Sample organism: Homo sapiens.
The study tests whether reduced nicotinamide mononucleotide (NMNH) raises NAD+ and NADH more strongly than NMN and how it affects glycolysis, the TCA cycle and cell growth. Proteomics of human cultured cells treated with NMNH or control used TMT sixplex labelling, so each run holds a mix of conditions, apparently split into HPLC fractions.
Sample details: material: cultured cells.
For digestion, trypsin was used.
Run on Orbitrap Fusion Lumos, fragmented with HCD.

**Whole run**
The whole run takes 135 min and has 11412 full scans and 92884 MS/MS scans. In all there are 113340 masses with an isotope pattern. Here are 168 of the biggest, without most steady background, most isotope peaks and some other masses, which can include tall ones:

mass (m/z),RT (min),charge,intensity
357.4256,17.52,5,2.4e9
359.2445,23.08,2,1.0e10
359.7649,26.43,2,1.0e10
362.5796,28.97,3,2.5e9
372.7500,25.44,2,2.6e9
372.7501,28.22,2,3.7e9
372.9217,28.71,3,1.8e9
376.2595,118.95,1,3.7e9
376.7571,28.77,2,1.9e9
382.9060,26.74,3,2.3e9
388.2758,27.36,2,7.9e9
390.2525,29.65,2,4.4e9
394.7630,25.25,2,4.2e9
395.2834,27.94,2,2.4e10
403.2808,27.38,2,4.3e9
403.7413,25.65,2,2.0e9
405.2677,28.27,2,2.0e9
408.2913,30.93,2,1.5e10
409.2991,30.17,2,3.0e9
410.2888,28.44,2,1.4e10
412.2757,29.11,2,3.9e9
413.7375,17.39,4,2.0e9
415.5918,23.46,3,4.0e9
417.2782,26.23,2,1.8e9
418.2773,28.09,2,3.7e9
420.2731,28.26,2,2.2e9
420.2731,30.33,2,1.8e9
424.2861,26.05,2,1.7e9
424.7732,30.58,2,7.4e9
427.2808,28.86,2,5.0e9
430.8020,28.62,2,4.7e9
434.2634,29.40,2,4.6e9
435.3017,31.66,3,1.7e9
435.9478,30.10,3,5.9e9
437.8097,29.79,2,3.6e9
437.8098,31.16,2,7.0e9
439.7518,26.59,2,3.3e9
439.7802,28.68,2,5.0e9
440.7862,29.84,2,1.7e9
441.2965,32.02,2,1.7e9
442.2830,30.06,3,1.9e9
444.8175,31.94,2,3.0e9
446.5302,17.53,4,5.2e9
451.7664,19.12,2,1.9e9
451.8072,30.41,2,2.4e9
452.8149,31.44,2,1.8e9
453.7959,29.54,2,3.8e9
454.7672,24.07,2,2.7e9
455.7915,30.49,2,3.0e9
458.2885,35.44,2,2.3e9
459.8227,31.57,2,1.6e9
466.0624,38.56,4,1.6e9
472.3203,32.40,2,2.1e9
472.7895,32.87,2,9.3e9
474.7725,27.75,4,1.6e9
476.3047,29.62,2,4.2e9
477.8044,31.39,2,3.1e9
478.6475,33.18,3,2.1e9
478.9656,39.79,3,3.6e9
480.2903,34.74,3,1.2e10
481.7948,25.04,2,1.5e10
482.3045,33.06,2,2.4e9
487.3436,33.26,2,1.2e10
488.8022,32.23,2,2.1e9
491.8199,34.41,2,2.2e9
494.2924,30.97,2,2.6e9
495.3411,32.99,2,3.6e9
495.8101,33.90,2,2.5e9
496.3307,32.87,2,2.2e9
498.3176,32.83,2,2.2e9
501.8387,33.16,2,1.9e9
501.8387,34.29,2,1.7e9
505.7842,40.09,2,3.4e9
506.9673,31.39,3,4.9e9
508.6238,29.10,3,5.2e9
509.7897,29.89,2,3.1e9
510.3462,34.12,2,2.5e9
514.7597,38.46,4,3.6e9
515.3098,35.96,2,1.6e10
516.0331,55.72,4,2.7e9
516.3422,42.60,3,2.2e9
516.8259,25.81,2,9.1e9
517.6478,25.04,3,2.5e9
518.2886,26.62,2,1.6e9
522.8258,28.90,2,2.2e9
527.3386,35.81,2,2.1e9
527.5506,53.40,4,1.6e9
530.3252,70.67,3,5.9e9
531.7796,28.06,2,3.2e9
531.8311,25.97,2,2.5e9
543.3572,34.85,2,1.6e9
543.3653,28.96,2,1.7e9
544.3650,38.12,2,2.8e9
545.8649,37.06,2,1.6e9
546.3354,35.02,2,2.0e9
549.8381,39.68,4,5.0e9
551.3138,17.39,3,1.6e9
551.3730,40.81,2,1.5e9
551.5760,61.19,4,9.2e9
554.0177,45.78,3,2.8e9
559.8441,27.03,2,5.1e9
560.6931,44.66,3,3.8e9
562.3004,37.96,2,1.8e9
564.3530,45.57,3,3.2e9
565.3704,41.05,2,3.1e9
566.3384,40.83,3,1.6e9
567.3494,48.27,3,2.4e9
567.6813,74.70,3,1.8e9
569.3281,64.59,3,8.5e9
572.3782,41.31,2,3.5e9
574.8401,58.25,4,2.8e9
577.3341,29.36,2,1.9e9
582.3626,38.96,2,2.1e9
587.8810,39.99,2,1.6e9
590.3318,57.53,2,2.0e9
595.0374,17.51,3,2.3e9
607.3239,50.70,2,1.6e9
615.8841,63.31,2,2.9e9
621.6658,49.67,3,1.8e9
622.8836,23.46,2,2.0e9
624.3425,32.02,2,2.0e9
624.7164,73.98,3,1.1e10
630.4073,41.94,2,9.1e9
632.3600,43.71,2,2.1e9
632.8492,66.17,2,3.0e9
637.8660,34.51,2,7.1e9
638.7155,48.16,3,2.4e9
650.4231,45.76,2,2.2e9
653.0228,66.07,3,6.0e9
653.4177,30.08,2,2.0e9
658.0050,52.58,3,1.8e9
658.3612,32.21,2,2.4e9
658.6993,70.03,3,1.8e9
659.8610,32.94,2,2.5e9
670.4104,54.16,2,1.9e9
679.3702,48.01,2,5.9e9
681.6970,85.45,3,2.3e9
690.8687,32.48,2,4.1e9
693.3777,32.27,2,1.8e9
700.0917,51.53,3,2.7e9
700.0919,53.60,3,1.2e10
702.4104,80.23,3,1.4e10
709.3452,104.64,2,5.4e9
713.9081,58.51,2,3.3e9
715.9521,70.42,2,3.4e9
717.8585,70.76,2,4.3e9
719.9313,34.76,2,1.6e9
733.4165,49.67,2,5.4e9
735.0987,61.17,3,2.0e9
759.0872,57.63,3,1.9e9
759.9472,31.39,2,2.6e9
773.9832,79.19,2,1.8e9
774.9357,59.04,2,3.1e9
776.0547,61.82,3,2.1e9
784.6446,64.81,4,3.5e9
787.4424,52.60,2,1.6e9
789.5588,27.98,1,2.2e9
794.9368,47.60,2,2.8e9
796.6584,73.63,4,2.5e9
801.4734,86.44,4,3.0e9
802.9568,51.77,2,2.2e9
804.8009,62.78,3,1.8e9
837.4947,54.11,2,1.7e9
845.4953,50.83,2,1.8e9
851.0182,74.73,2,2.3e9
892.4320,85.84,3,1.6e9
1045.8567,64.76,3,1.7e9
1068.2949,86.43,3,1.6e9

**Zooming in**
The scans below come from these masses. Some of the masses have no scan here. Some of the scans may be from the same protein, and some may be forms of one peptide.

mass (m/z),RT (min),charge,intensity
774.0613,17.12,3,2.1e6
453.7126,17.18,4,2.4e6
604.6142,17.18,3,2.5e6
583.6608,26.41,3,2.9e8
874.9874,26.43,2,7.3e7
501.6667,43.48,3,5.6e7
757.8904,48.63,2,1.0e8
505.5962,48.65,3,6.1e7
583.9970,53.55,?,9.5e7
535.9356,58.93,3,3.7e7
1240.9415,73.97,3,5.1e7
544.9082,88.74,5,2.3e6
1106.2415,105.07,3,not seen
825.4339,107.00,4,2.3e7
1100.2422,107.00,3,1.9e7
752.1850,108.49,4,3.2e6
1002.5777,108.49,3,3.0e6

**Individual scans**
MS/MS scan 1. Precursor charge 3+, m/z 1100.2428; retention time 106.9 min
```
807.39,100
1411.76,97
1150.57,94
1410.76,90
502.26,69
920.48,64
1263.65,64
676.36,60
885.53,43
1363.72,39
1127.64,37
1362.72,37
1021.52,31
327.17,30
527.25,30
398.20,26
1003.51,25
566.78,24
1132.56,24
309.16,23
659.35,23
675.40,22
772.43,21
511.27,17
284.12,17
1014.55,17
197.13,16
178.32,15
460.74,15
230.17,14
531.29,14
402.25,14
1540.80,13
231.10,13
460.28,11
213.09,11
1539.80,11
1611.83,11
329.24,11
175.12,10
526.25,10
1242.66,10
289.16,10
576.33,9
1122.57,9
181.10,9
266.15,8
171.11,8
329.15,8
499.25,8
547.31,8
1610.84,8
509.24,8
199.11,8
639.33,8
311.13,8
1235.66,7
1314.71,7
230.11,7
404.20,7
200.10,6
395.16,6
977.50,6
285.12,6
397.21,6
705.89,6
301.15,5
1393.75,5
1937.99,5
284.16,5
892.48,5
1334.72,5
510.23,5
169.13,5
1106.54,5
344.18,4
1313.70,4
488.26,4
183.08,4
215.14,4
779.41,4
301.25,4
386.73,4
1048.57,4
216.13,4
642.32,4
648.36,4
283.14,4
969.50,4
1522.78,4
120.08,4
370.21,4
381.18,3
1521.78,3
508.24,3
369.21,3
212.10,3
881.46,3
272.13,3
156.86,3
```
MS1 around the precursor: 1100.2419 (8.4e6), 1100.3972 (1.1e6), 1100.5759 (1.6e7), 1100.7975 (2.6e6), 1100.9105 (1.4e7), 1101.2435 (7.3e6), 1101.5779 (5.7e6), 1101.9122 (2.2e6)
ID: [TMT6plex]-VMSEMLTELVPTQAEPADLELLQELNR (prob. 99%)
Assignments: 169.13: int. VP-CO, 171.11: int. PT-CO, 175.12: y1, 181.10: int. PT-H2O, 197.13: int. VP, 199.11: int. PT, 200.10: int. QA, 212.10: int. TQ-H2O, 213.09: int. TE-H2O, 215.14: int. LT, 230.11: int. TQ, 230.17: cleaved tag, 231.10: int. TE, 266.15: y4²⁺, 272.13: y2-NH3, 283.14: int. TQA-H2O, 284.12: int. PAD, 289.16: y2, 301.15: int. TQA, 301.25: a1, 309.16: int. PTQ-H2O, 311.13: int. QAE-H2O, 327.17: int. PTQ, 329.15: int. QAE, 329.24: b1, 344.18: int. LTE, 397.21: int. PADL, 398.20: int. PTQA, 402.25: y3, 460.28: b2, 526.25: int. PADLE, 527.25: int. PTQAE, 531.29: y4, 547.31: b3, 639.33: int. PADLEL, 642.32: y5-NH3, 648.36: a4, 659.35: y5, 676.36: b4, 705.89: y12²⁺, 772.43: y6, 807.39: b5, 892.48: a6, 920.48: b6, 1003.51: b7-H2O, 1014.55: y8, 1021.52: b7, 1122.57: a8, 1127.64: y9, 1132.56: b8-H2O, 1150.57: b8, 1235.66: a9, 1242.66: y10, 1263.65: b9, 1313.70: y11, 1314.71: y11 isotope, 1334.72: a10, 1362.72: b10, 1363.72: b10 isotope, 1410.76: y12, 1411.76: y12 isotope, 1522.78: y13-NH3, 1539.80: y13, 1540.80: y13 isotope, 1610.84: y14, 1611.83: y14 isotope

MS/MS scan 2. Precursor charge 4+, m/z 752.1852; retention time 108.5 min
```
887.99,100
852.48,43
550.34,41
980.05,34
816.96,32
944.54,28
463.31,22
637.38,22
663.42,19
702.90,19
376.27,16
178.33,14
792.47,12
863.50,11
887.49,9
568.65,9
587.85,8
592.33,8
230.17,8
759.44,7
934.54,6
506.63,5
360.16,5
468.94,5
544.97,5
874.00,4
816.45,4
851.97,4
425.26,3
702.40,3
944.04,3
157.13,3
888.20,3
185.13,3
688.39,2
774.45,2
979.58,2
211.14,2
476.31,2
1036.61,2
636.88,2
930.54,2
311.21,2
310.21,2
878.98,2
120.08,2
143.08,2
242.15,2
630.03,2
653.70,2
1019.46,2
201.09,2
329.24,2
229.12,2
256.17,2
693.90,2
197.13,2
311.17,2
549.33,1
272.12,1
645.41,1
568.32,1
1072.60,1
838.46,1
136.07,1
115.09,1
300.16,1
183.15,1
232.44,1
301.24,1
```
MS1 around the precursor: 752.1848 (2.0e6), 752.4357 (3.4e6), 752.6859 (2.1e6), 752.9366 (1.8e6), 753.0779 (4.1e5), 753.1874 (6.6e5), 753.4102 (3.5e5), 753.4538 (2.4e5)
ID: [TMT6plex]-VFPDK[TMT6plex]EVMLDAALALAAEISSK[TMT6plex] (prob. 99%)
Assignments: 115.09: int. AA-CO, 120.08: imm(F), 143.08: int. AA, 157.13: int. AL-CO, 185.13: int. AL, 201.09: int. AE, 229.12: int. EV, 230.17: cleaved tag, 256.17: int. AAL, 272.12: int. AAE, 300.16: int. LDA, 301.24: a1, 329.24: b1, 360.16: int. EVM, 376.27: y1, 463.31: y2, 476.31: b2, 550.34: y3, 587.85: b6²⁺, 637.38: b7²⁺, 645.41: y4-H2O, 663.42: y4, 688.39: b4, 693.90: b8-H2O²⁺, 702.90: b8²⁺, 759.44: b9²⁺, 774.45: y5-H2O, 792.47: y5, 816.96: b10²⁺, 852.48: b11²⁺, 863.50: y6, 878.98: b12-H2O²⁺, 887.99: b12²⁺, 934.54: y7, 944.54: b13²⁺, 980.05: b14²⁺, 1036.61: b15²⁺

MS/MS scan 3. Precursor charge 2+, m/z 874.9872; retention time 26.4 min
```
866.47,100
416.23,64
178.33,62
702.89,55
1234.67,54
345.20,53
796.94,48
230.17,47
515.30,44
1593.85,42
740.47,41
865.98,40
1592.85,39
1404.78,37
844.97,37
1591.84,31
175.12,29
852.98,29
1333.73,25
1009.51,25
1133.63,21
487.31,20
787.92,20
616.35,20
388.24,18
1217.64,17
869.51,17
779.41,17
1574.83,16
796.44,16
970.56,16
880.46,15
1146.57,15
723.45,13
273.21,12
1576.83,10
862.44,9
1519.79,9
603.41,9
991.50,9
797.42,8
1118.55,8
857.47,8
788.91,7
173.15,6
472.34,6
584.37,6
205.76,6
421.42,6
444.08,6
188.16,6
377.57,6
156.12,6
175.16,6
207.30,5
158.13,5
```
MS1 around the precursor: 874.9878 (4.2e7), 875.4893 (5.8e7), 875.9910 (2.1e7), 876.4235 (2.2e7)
ID: [TMT6plex]-DAVTYTEHAK[TMT6plex]R (prob. 99%)
Assignments: 175.12: y1, 230.17: cleaved tag, 345.20: b1, 388.24: a2, 416.23: b2, 487.31: a3, 515.30: b3, 603.41: y3, 616.35: b4, 702.89: y10²⁺, 723.45: y4-NH3, 740.47: y4, 779.41: b5, 787.92: b10²⁺, 862.44: b6-H2O, 865.98: parent-H2O²⁺, 866.47: parent-NH3²⁺, 869.51: y5, 880.46: b6, 970.56: y6, 991.50: b7-H2O, 1009.51: b7, 1133.63: y7, 1146.57: b8, 1217.64: y8-NH3, 1234.67: y8, 1333.73: y9, 1404.78: y10, 1574.83: b10

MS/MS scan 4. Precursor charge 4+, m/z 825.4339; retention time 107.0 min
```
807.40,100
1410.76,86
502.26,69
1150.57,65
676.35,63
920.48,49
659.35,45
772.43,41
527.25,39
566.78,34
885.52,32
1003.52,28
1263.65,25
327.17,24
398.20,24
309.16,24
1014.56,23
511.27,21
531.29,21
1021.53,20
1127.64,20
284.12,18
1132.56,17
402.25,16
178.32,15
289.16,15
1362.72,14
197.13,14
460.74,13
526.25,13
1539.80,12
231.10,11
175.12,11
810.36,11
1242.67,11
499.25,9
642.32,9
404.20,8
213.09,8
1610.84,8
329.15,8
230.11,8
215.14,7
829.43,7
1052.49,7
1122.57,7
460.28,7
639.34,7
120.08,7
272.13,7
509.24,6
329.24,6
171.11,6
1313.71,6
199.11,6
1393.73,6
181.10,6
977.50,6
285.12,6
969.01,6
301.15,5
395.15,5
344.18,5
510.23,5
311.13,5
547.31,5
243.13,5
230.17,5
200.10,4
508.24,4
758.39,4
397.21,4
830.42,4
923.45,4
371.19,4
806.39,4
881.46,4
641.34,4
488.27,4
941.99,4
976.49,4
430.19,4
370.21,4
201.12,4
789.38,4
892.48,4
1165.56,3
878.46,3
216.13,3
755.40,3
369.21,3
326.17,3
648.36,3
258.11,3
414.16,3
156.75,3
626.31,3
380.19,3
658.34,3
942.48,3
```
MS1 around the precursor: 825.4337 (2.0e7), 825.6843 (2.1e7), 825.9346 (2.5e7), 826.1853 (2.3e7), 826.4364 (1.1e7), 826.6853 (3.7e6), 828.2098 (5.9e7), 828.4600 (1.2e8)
Same neutral mass as scan 1, in a different charge state and at about the same time. Shared peaks include scan 1's y6, y8, y9, y10, y11, y12, y13 and y14.
ID: [TMT6plex]-VMSEMLTELVPTQAEPADLELLQELNR (prob. 99%)
Assignments: 171.11: int. PT-CO, 175.12: y1, 181.10: int. PT-H2O, 197.13: int. VP, 199.11: int. PT, 200.10: int. QA, 213.09: int. TE-H2O, 215.14: int. LT, 230.11: int. TQ, 230.17: cleaved tag, 231.10: int. TE, 243.13: int. EL, 258.11: int. QE, 272.13: y2-NH3, 284.12: int. PAD, 289.16: y2, 301.15: int. TQA, 309.16: int. PTQ-H2O, 311.13: int. QAE-H2O, 326.17: int. LTE-H2O, 327.17: int. PTQ, 329.15: int. QAE, 329.24: b1, 344.18: int. LTE, 371.19: int. LQE, 397.21: int. PADL, 398.20: int. PTQA, 402.25: y3, 430.19: int. TQAE, 460.28: b2, 526.25: int. PADLE, 527.25: int. PTQAE, 531.29: y4, 547.31: b3, 639.34: int. PADLEL, 641.34: y5-H2O, 642.32: y5-NH3, 648.36: y11-H2O²⁺, 658.34: b4-H2O, 659.35: y5, 676.35: b4, 755.40: y6-NH3, 772.43: y6, 789.38: b5-H2O, 807.40: b5, 885.52: y7, 892.48: a6, 920.48: b6, 969.01: y17²⁺, 1003.52: b7-H2O, 1014.56: y8, 1021.53: b7, 1122.57: a8, 1127.64: y9, 1132.56: b8-H2O, 1150.57: b8, 1242.67: y10, 1263.65: b9, 1313.71: y11, 1362.72: b10, 1393.73: y12-NH3, 1410.76: y12, 1539.80: y13, 1610.84: y14

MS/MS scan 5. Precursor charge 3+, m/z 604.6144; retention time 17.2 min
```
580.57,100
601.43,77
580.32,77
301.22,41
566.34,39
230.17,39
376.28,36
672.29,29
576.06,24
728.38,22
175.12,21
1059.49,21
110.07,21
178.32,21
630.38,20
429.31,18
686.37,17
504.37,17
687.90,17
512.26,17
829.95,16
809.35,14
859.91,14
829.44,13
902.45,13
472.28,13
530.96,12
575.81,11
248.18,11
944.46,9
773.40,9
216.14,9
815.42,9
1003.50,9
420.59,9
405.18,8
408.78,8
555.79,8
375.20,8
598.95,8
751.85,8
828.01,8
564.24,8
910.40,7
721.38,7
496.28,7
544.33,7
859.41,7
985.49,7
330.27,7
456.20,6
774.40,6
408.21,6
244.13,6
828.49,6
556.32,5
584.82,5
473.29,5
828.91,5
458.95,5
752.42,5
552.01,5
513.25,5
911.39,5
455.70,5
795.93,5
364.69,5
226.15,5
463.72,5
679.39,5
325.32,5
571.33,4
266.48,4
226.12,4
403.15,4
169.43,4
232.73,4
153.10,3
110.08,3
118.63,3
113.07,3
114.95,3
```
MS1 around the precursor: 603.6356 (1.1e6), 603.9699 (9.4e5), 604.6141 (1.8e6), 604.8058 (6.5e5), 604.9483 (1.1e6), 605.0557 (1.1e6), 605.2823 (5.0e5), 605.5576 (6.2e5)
ID: [TMT6plex]-NQVDSETHC[Carbamidomethyl]HAER (prob. 99%)
Assignments: 110.07: imm(H), 175.12: y1, 230.17: cleaved tag, 375.20: y3, 405.18: y6²⁺, 455.70: y7²⁺, 472.28: b2, 512.26: y4, 598.95: parent-NH3³⁺, 672.29: y5, 686.37: b4, 773.40: b5, 809.35: y6, 902.45: b6, 910.40: y7, 985.49: b7-H2O, 1003.50: b7

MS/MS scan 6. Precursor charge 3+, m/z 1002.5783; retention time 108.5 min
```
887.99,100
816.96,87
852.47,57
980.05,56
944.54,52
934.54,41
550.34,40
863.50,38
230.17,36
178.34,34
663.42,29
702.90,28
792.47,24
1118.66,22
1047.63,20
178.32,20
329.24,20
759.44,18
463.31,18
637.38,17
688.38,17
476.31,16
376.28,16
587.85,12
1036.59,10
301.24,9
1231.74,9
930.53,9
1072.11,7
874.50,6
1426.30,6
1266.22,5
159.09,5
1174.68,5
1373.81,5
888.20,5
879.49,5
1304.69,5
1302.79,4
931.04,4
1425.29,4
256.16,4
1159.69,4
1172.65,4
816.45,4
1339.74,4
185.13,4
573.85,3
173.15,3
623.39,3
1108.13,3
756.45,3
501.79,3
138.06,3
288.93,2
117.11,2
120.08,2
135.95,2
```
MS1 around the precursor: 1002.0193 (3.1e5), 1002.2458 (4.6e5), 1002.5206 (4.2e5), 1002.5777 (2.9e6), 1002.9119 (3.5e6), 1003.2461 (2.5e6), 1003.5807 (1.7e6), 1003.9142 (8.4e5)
Same neutral mass as scan 2, in a different charge state and at about the same time. The peaks in common include scan 2's b15²⁺, y1, y2, y3, y4, y5, y6 and y7.
ID: [TMT6plex]-VFPDK[TMT6plex]EVMLDAALALAAEISSK[TMT6plex] (prob. 99%)
Assignments: 120.08: imm(F), 185.13: int. AL, 230.17: cleaved tag, 256.16: int. AAL, 301.24: a1, 329.24: b1, 376.28: y1, 463.31: y2, 476.31: b2, 550.34: y3, 587.85: b6²⁺, 637.38: b7²⁺, 663.42: y4, 688.38: b4, 702.90: b8²⁺, 759.44: b9²⁺, 792.47: y5, 816.96: b10²⁺, 852.47: b11²⁺, 863.50: y6, 879.49: b12-NH3²⁺, 887.99: b12²⁺, 934.54: y7, 944.54: b13²⁺, 980.05: b14²⁺, 1036.59: b15²⁺, 1047.63: y8, 1072.11: b16²⁺, 1118.66: y9, 1174.68: b6, 1231.74: y10, 1302.79: y11, 1373.81: y12

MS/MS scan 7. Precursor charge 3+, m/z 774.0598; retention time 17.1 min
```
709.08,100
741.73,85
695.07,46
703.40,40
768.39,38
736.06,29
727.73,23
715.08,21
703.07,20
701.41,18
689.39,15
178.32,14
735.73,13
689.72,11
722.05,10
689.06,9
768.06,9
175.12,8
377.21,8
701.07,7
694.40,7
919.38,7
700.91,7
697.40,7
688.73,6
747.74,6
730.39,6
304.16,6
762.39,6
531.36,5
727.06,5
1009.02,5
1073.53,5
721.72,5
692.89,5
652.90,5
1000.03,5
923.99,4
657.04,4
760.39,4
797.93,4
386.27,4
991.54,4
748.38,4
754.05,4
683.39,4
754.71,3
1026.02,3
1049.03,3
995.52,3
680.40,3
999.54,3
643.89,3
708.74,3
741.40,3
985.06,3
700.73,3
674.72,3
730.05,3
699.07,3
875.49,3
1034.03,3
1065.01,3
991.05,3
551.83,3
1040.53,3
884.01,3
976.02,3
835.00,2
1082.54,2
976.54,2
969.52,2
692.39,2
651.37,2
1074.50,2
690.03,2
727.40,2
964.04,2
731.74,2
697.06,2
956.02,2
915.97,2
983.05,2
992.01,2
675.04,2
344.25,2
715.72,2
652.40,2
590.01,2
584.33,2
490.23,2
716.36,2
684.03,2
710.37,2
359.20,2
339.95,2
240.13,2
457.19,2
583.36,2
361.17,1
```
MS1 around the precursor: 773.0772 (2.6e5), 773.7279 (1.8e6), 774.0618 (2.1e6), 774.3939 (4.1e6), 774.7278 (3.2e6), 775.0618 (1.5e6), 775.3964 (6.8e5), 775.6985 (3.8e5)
ID: no confident match

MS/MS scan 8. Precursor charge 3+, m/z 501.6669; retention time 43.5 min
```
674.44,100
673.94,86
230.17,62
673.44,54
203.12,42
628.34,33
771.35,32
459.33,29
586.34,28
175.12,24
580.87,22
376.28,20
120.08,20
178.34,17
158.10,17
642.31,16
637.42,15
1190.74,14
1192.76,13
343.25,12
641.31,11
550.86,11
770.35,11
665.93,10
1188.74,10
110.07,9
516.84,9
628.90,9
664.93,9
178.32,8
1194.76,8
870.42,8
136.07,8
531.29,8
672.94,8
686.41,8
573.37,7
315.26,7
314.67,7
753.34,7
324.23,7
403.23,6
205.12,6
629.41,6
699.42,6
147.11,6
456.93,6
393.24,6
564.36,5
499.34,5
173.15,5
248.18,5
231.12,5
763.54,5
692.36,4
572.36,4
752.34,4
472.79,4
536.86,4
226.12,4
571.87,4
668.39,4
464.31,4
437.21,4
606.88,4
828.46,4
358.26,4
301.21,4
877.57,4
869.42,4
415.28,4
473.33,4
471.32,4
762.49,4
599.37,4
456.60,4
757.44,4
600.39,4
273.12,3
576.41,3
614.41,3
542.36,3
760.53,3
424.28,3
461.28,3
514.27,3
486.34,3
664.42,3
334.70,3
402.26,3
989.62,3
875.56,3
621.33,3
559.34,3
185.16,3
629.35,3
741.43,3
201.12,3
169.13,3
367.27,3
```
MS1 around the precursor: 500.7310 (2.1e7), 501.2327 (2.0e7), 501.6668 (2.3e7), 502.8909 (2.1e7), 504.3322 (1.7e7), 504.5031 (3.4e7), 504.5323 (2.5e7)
ID: [TMT6plex]-LQDLAK[TMT6plex]K[TMT6plex] (prob. 90%)
Assignments: 230.17: cleaved tag, 315.26: a1, 343.25: b1, 358.26: y1-H2O, 367.27: y2²⁺, 376.28: y1, 459.33: y4²⁺, 471.32: b2, 516.84: y5²⁺, 564.36: b6²⁺, 571.87: y6-H2O²⁺, 572.36: y6-NH3²⁺, 580.87: y6²⁺, 586.34: b3, 699.42: b4

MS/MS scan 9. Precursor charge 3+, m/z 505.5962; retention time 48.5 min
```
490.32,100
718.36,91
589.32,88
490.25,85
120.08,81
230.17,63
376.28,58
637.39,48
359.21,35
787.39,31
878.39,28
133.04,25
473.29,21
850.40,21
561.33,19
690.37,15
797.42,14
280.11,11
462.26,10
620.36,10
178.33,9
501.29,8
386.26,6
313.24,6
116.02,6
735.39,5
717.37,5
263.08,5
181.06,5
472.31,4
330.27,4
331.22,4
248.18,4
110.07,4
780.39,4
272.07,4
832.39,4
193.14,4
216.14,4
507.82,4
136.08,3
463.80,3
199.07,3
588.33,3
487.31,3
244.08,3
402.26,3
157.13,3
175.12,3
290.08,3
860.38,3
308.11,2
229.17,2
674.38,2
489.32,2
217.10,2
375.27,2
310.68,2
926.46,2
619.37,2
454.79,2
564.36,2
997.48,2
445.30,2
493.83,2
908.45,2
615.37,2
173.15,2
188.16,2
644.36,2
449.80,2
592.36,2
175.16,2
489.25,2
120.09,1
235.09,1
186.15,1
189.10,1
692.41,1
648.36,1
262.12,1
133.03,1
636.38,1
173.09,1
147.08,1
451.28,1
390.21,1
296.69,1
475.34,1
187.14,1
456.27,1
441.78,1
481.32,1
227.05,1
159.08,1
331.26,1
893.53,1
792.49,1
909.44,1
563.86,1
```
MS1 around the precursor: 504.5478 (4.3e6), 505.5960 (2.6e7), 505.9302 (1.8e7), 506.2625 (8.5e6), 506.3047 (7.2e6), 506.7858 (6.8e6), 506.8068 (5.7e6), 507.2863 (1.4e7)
ID: [TMT6plex]-EMVEC[Carbamidomethyl]FNK[TMT6plex] (prob. 99%)
Assignments: 120.08: imm(F), 133.04: imm(C(cam)), 230.17: cleaved tag, 262.12: int. FN, 272.07: int. EC[Carbamidomethyl]-H2O, 280.11: int. C[Carbamidomethyl]F-CO, 290.08: int. EC[Carbamidomethyl], 308.11: int. C[Carbamidomethyl]F, 310.68: y3-NH3²⁺, 331.22: a1, 359.21: b1, 376.28: y1, 462.26: a2, 473.29: y2-NH3, 490.25: b2, 490.32: y2, 561.33: a3, 589.32: b3, 620.36: y3-NH3, 637.39: y3, 690.37: a4, 718.36: b4, 780.39: y4-NH3, 797.42: y4, 850.40: a5, 860.38: b5-H2O, 878.39: b5, 908.45: y5-H2O, 909.44: y5-NH3, 926.46: y5

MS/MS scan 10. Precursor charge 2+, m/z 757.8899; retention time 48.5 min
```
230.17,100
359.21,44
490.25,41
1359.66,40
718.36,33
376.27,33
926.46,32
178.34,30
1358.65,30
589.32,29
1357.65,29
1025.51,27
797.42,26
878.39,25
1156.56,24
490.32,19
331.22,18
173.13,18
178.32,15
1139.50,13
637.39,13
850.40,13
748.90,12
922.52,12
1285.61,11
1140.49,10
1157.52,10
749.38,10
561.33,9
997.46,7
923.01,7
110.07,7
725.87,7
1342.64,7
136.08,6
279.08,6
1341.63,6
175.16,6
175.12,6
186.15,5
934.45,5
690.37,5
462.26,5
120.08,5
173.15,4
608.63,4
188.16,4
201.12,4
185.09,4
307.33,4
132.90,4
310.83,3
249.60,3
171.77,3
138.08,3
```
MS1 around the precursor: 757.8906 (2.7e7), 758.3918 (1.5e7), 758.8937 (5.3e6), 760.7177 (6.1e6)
Same neutral mass as scan 9, at another charge and at about the same time. Shared peaks include scan 9's b3, b4, b5, y1, y2, y3, y4 and y5.
ID: [TMT6plex]-EMVEC[Carbamidomethyl]FNK[TMT6plex] (prob. 99%)
Assignments: 120.08: imm(F), 230.17: cleaved tag, 331.22: a1, 359.21: b1, 376.27: y1, 462.26: a2, 490.25: b2, 490.32: y2, 561.33: a3, 589.32: b3, 637.39: y3, 690.37: a4, 718.36: b4, 749.38: parent-NH3²⁺, 797.42: y4, 850.40: a5, 878.39: b5, 926.46: y5, 1139.50: b7, 1156.56: y7

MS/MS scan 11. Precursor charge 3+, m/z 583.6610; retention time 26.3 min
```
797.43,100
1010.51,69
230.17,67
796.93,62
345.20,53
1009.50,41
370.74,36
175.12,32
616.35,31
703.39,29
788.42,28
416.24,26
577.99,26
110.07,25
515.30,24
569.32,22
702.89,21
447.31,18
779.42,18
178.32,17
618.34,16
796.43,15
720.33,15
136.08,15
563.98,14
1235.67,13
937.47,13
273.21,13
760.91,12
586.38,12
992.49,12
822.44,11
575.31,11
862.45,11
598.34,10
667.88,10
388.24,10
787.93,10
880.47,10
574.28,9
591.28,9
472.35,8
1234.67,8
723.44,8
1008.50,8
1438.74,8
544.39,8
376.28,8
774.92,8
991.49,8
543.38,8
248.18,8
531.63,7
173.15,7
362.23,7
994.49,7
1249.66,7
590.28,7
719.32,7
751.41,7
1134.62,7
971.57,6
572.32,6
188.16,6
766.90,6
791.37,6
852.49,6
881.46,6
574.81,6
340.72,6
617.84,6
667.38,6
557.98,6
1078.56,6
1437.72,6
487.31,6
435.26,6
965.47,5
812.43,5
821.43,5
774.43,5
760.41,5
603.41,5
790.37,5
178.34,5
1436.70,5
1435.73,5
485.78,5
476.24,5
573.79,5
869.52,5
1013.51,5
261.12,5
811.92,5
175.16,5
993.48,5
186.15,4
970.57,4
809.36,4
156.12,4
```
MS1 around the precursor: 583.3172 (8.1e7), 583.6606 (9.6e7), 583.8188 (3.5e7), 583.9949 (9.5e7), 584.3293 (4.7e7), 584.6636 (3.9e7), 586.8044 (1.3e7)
Same neutral mass as scan 3, in a different charge state and at about the same time. Recurring here: that scan's b7, b10²⁺, y1, y3, y5, y6, y8 and y10²⁺.
ID: [TMT6plex]-DAVTYTEHAK[TMT6plex]R (prob. 99%)
Assignments: 110.07: imm(H), 136.08: imm(Y), 175.12: y1, 230.17: cleaved tag, 345.20: b1, 362.23: y4-NH3²⁺, 370.74: y4²⁺, 388.24: a2, 416.24: b2, 435.26: y5²⁺, 485.78: y6²⁺, 487.31: a3, 515.30: b3, 573.79: b8²⁺, 577.99: parent-NH3³⁺, 586.38: y3-NH3, 598.34: b4-H2O, 603.41: y3, 616.35: b4, 617.84: y8²⁺, 667.38: y9²⁺, 702.89: y10²⁺, 703.39: y10²⁺ isotope, 723.44: y4-NH3, 779.42: b5, 787.93: b10²⁺, 852.49: y5-NH3, 862.45: b6-H2O, 869.52: y5, 880.47: b6, 970.57: y6, 991.49: b7-H2O, 1009.50: b7, 1234.67: y8

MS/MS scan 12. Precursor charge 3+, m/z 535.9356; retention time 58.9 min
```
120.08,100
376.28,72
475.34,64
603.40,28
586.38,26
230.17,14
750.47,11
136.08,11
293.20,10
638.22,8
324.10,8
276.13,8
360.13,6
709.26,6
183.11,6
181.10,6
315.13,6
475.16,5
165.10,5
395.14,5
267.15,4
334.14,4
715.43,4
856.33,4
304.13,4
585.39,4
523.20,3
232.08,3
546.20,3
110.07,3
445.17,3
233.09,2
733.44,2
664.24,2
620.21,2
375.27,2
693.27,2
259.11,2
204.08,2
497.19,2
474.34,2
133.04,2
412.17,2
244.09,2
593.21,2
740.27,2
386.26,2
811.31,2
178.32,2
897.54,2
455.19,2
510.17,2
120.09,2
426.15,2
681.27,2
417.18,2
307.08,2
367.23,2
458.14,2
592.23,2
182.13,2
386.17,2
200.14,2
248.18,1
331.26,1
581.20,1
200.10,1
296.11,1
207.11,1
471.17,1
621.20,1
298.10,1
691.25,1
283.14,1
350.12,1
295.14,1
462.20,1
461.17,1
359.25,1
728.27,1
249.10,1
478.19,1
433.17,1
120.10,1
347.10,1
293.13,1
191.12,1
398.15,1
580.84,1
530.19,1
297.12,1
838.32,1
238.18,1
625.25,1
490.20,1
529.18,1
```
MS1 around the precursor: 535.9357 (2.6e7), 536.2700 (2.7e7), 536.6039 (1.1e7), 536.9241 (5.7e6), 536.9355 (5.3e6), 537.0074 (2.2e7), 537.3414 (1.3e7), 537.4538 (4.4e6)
ID: YC[Carbamidomethyl]AQDAFFQVK[TMT6plex] (prob. 99%)
Assignments: 120.08: imm(F), 133.04: imm(C(cam)), 136.08: imm(Y), 200.10: int. AQ, 204.08: int. C[Carbamidomethyl]A-CO, 230.17: cleaved tag, 232.08: int. C[Carbamidomethyl]A, 238.18: y2²⁺, 244.09: int. QD, 267.15: int. FF-CO, 276.13: int. FQ, 295.14: int. FF, 296.11: a2, 315.13: int. AQD, 324.10: b2, 334.14: int. DAF, 359.25: y1-NH3, 360.13: int. C[Carbamidomethyl]AQ, 367.23: y4-NH3²⁺, 376.28: y1, 386.17: int. AQDA, 395.14: b3, 462.20: int. QDAF, 475.16: int. C[Carbamidomethyl]AQD, 475.34: y2, 523.20: b4, 585.39: y3-H2O, 586.38: y3-NH3, 603.40: y3, 620.21: b5-H2O, 621.20: b5-NH3, 638.22: b5, 681.27: a6, 691.25: b6-H2O, 709.26: b6, 733.44: y4-NH3, 750.47: y4, 838.32: b7-H2O, 856.33: b7, 897.54: y5

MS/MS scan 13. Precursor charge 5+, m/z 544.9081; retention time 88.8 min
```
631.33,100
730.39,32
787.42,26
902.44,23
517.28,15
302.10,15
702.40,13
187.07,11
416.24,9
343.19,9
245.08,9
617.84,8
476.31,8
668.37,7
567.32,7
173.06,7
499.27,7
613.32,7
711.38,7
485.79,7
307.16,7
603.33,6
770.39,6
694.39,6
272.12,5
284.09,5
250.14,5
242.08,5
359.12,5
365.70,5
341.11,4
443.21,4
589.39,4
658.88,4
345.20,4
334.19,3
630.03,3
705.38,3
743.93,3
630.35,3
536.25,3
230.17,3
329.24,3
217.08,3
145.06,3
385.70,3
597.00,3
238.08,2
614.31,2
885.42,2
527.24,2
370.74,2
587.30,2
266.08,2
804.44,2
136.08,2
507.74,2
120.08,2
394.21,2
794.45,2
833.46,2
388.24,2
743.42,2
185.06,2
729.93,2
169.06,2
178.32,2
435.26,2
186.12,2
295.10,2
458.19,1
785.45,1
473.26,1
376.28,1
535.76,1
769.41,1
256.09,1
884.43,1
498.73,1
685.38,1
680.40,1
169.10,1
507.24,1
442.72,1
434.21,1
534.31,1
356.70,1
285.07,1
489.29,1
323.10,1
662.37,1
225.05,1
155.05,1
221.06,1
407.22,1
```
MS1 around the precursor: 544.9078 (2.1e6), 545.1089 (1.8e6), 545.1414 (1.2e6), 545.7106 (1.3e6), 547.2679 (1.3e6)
Relative to scan 11, this peptide measures about 971.54 Da heavier. Shared peaks include scan 11's y4²⁺, y5²⁺, y6²⁺ and y8²⁺.
ID: [TMT6plex]-VFLEN[Deamidated]VIRDAVTYTEHAK[TMT6plex]R (prob. 95%)
Assignments: 120.08: imm(F), 136.08: imm(Y), 230.17: cleaved tag, 329.24: b1, 370.74: y4²⁺, 435.26: y5²⁺, 476.31: b2, 485.79: y6²⁺, 567.32: y7²⁺, 589.39: b3, 597.00: y13³⁺, 617.84: y8²⁺, 630.03: y14³⁺, 658.88: b9²⁺, 668.37: y15³⁺, 694.39: b10²⁺, 711.38: y16³⁺, 730.39: b17³⁺, 743.93: b11²⁺, 785.45: b12-H2O²⁺, 794.45: b12²⁺, 833.46: b5

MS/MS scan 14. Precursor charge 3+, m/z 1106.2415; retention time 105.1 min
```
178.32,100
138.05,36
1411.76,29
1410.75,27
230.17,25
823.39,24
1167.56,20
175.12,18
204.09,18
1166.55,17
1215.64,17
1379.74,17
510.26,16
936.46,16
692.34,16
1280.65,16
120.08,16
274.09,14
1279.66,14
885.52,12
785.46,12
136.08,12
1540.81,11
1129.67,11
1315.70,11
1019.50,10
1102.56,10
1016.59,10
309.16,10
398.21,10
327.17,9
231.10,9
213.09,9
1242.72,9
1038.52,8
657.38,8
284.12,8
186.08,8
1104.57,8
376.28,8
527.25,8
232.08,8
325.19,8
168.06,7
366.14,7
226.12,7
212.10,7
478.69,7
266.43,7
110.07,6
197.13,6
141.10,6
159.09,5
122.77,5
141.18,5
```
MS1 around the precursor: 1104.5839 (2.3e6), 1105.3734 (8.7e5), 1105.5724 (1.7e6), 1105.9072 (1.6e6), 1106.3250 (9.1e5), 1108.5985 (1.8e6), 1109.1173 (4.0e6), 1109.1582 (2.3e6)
ID: [TMT6plex]-VM[Oxidation]SEMLTELVPTQAEPADLELLQELNR with an M+2 precursor (prob. 85%)
Assignments: 175.12: y1, 230.17: cleaved tag, 284.12: int. PAD, 327.17: int. PTQ, 398.21: int. PTQA, 692.34: b4, 823.39: b5, 885.52: y7, 936.46: b6, 1019.50: b7-H2O, 1166.55: b8, 1167.56: b8 isotope, 1279.66: b9, 1410.75: y12, 1411.76: y12 isotope

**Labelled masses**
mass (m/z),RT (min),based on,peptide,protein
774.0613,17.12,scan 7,no label,-
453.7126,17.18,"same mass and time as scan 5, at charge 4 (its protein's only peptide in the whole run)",[TMT6plex]-NQVDSETHC[Carbamidomethyl]HAER,APOBEC3C (rests on one peptide)
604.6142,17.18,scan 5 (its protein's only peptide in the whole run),[TMT6plex]-NQVDSETHC[Carbamidomethyl]HAER,APOBEC3C (rests on one peptide)
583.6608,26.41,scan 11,[TMT6plex]-DAVTYTEHAK[TMT6plex]R,H4C1
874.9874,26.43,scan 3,[TMT6plex]-DAVTYTEHAK[TMT6plex]R,H4C1
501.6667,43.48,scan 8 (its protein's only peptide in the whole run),[TMT6plex]-LQDLAK[TMT6plex]K[TMT6plex],PDS5A (rests on one peptide)
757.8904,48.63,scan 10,[TMT6plex]-EMVEC[Carbamidomethyl]FNK[TMT6plex],ECH1
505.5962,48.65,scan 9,[TMT6plex]-EMVEC[Carbamidomethyl]FNK[TMT6plex],ECH1
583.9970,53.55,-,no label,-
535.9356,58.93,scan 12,YC[Carbamidomethyl]AQDAFFQVK[TMT6plex],ECH1
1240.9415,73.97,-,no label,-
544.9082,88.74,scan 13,[TMT6plex]-VFLEN[Deamidated]VIRDAVTYTEHAK[TMT6plex]R,H4C1
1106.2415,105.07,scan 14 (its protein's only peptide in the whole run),[TMT6plex]-VM[Oxidation]SEMLTELVPTQAEPADLELLQELNR with an M+2 precursor,TOM1 (rests on one peptide)
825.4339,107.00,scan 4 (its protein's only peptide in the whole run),[TMT6plex]-VMSEMLTELVPTQAEPADLELLQELNR,TOM1 (rests on one peptide)
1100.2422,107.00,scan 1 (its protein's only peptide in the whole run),[TMT6plex]-VMSEMLTELVPTQAEPADLELLQELNR,TOM1 (rests on one peptide)
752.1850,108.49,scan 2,[TMT6plex]-VFPDK[TMT6plex]EVMLDAALALAAEISSK[TMT6plex],ECH1
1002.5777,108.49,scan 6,[TMT6plex]-VFPDK[TMT6plex]EVMLDAALALAAEISSK[TMT6plex],ECH1

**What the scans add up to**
- Scans 2, 6, 9, 10 and 12: 3 peptides of Delta(3,5)-Delta(2,4)-dienoyl-CoA isomerase, mitochondrial (ECH1, Q13011). These scans cover residues 88-95, 186-196 and 246-267 of its 328 residues.
- Scans 3, 11 and 13: 2 peptides of Histone H4 (H4C1, P62805). These scans cover residues 61-79 of its 103 residues.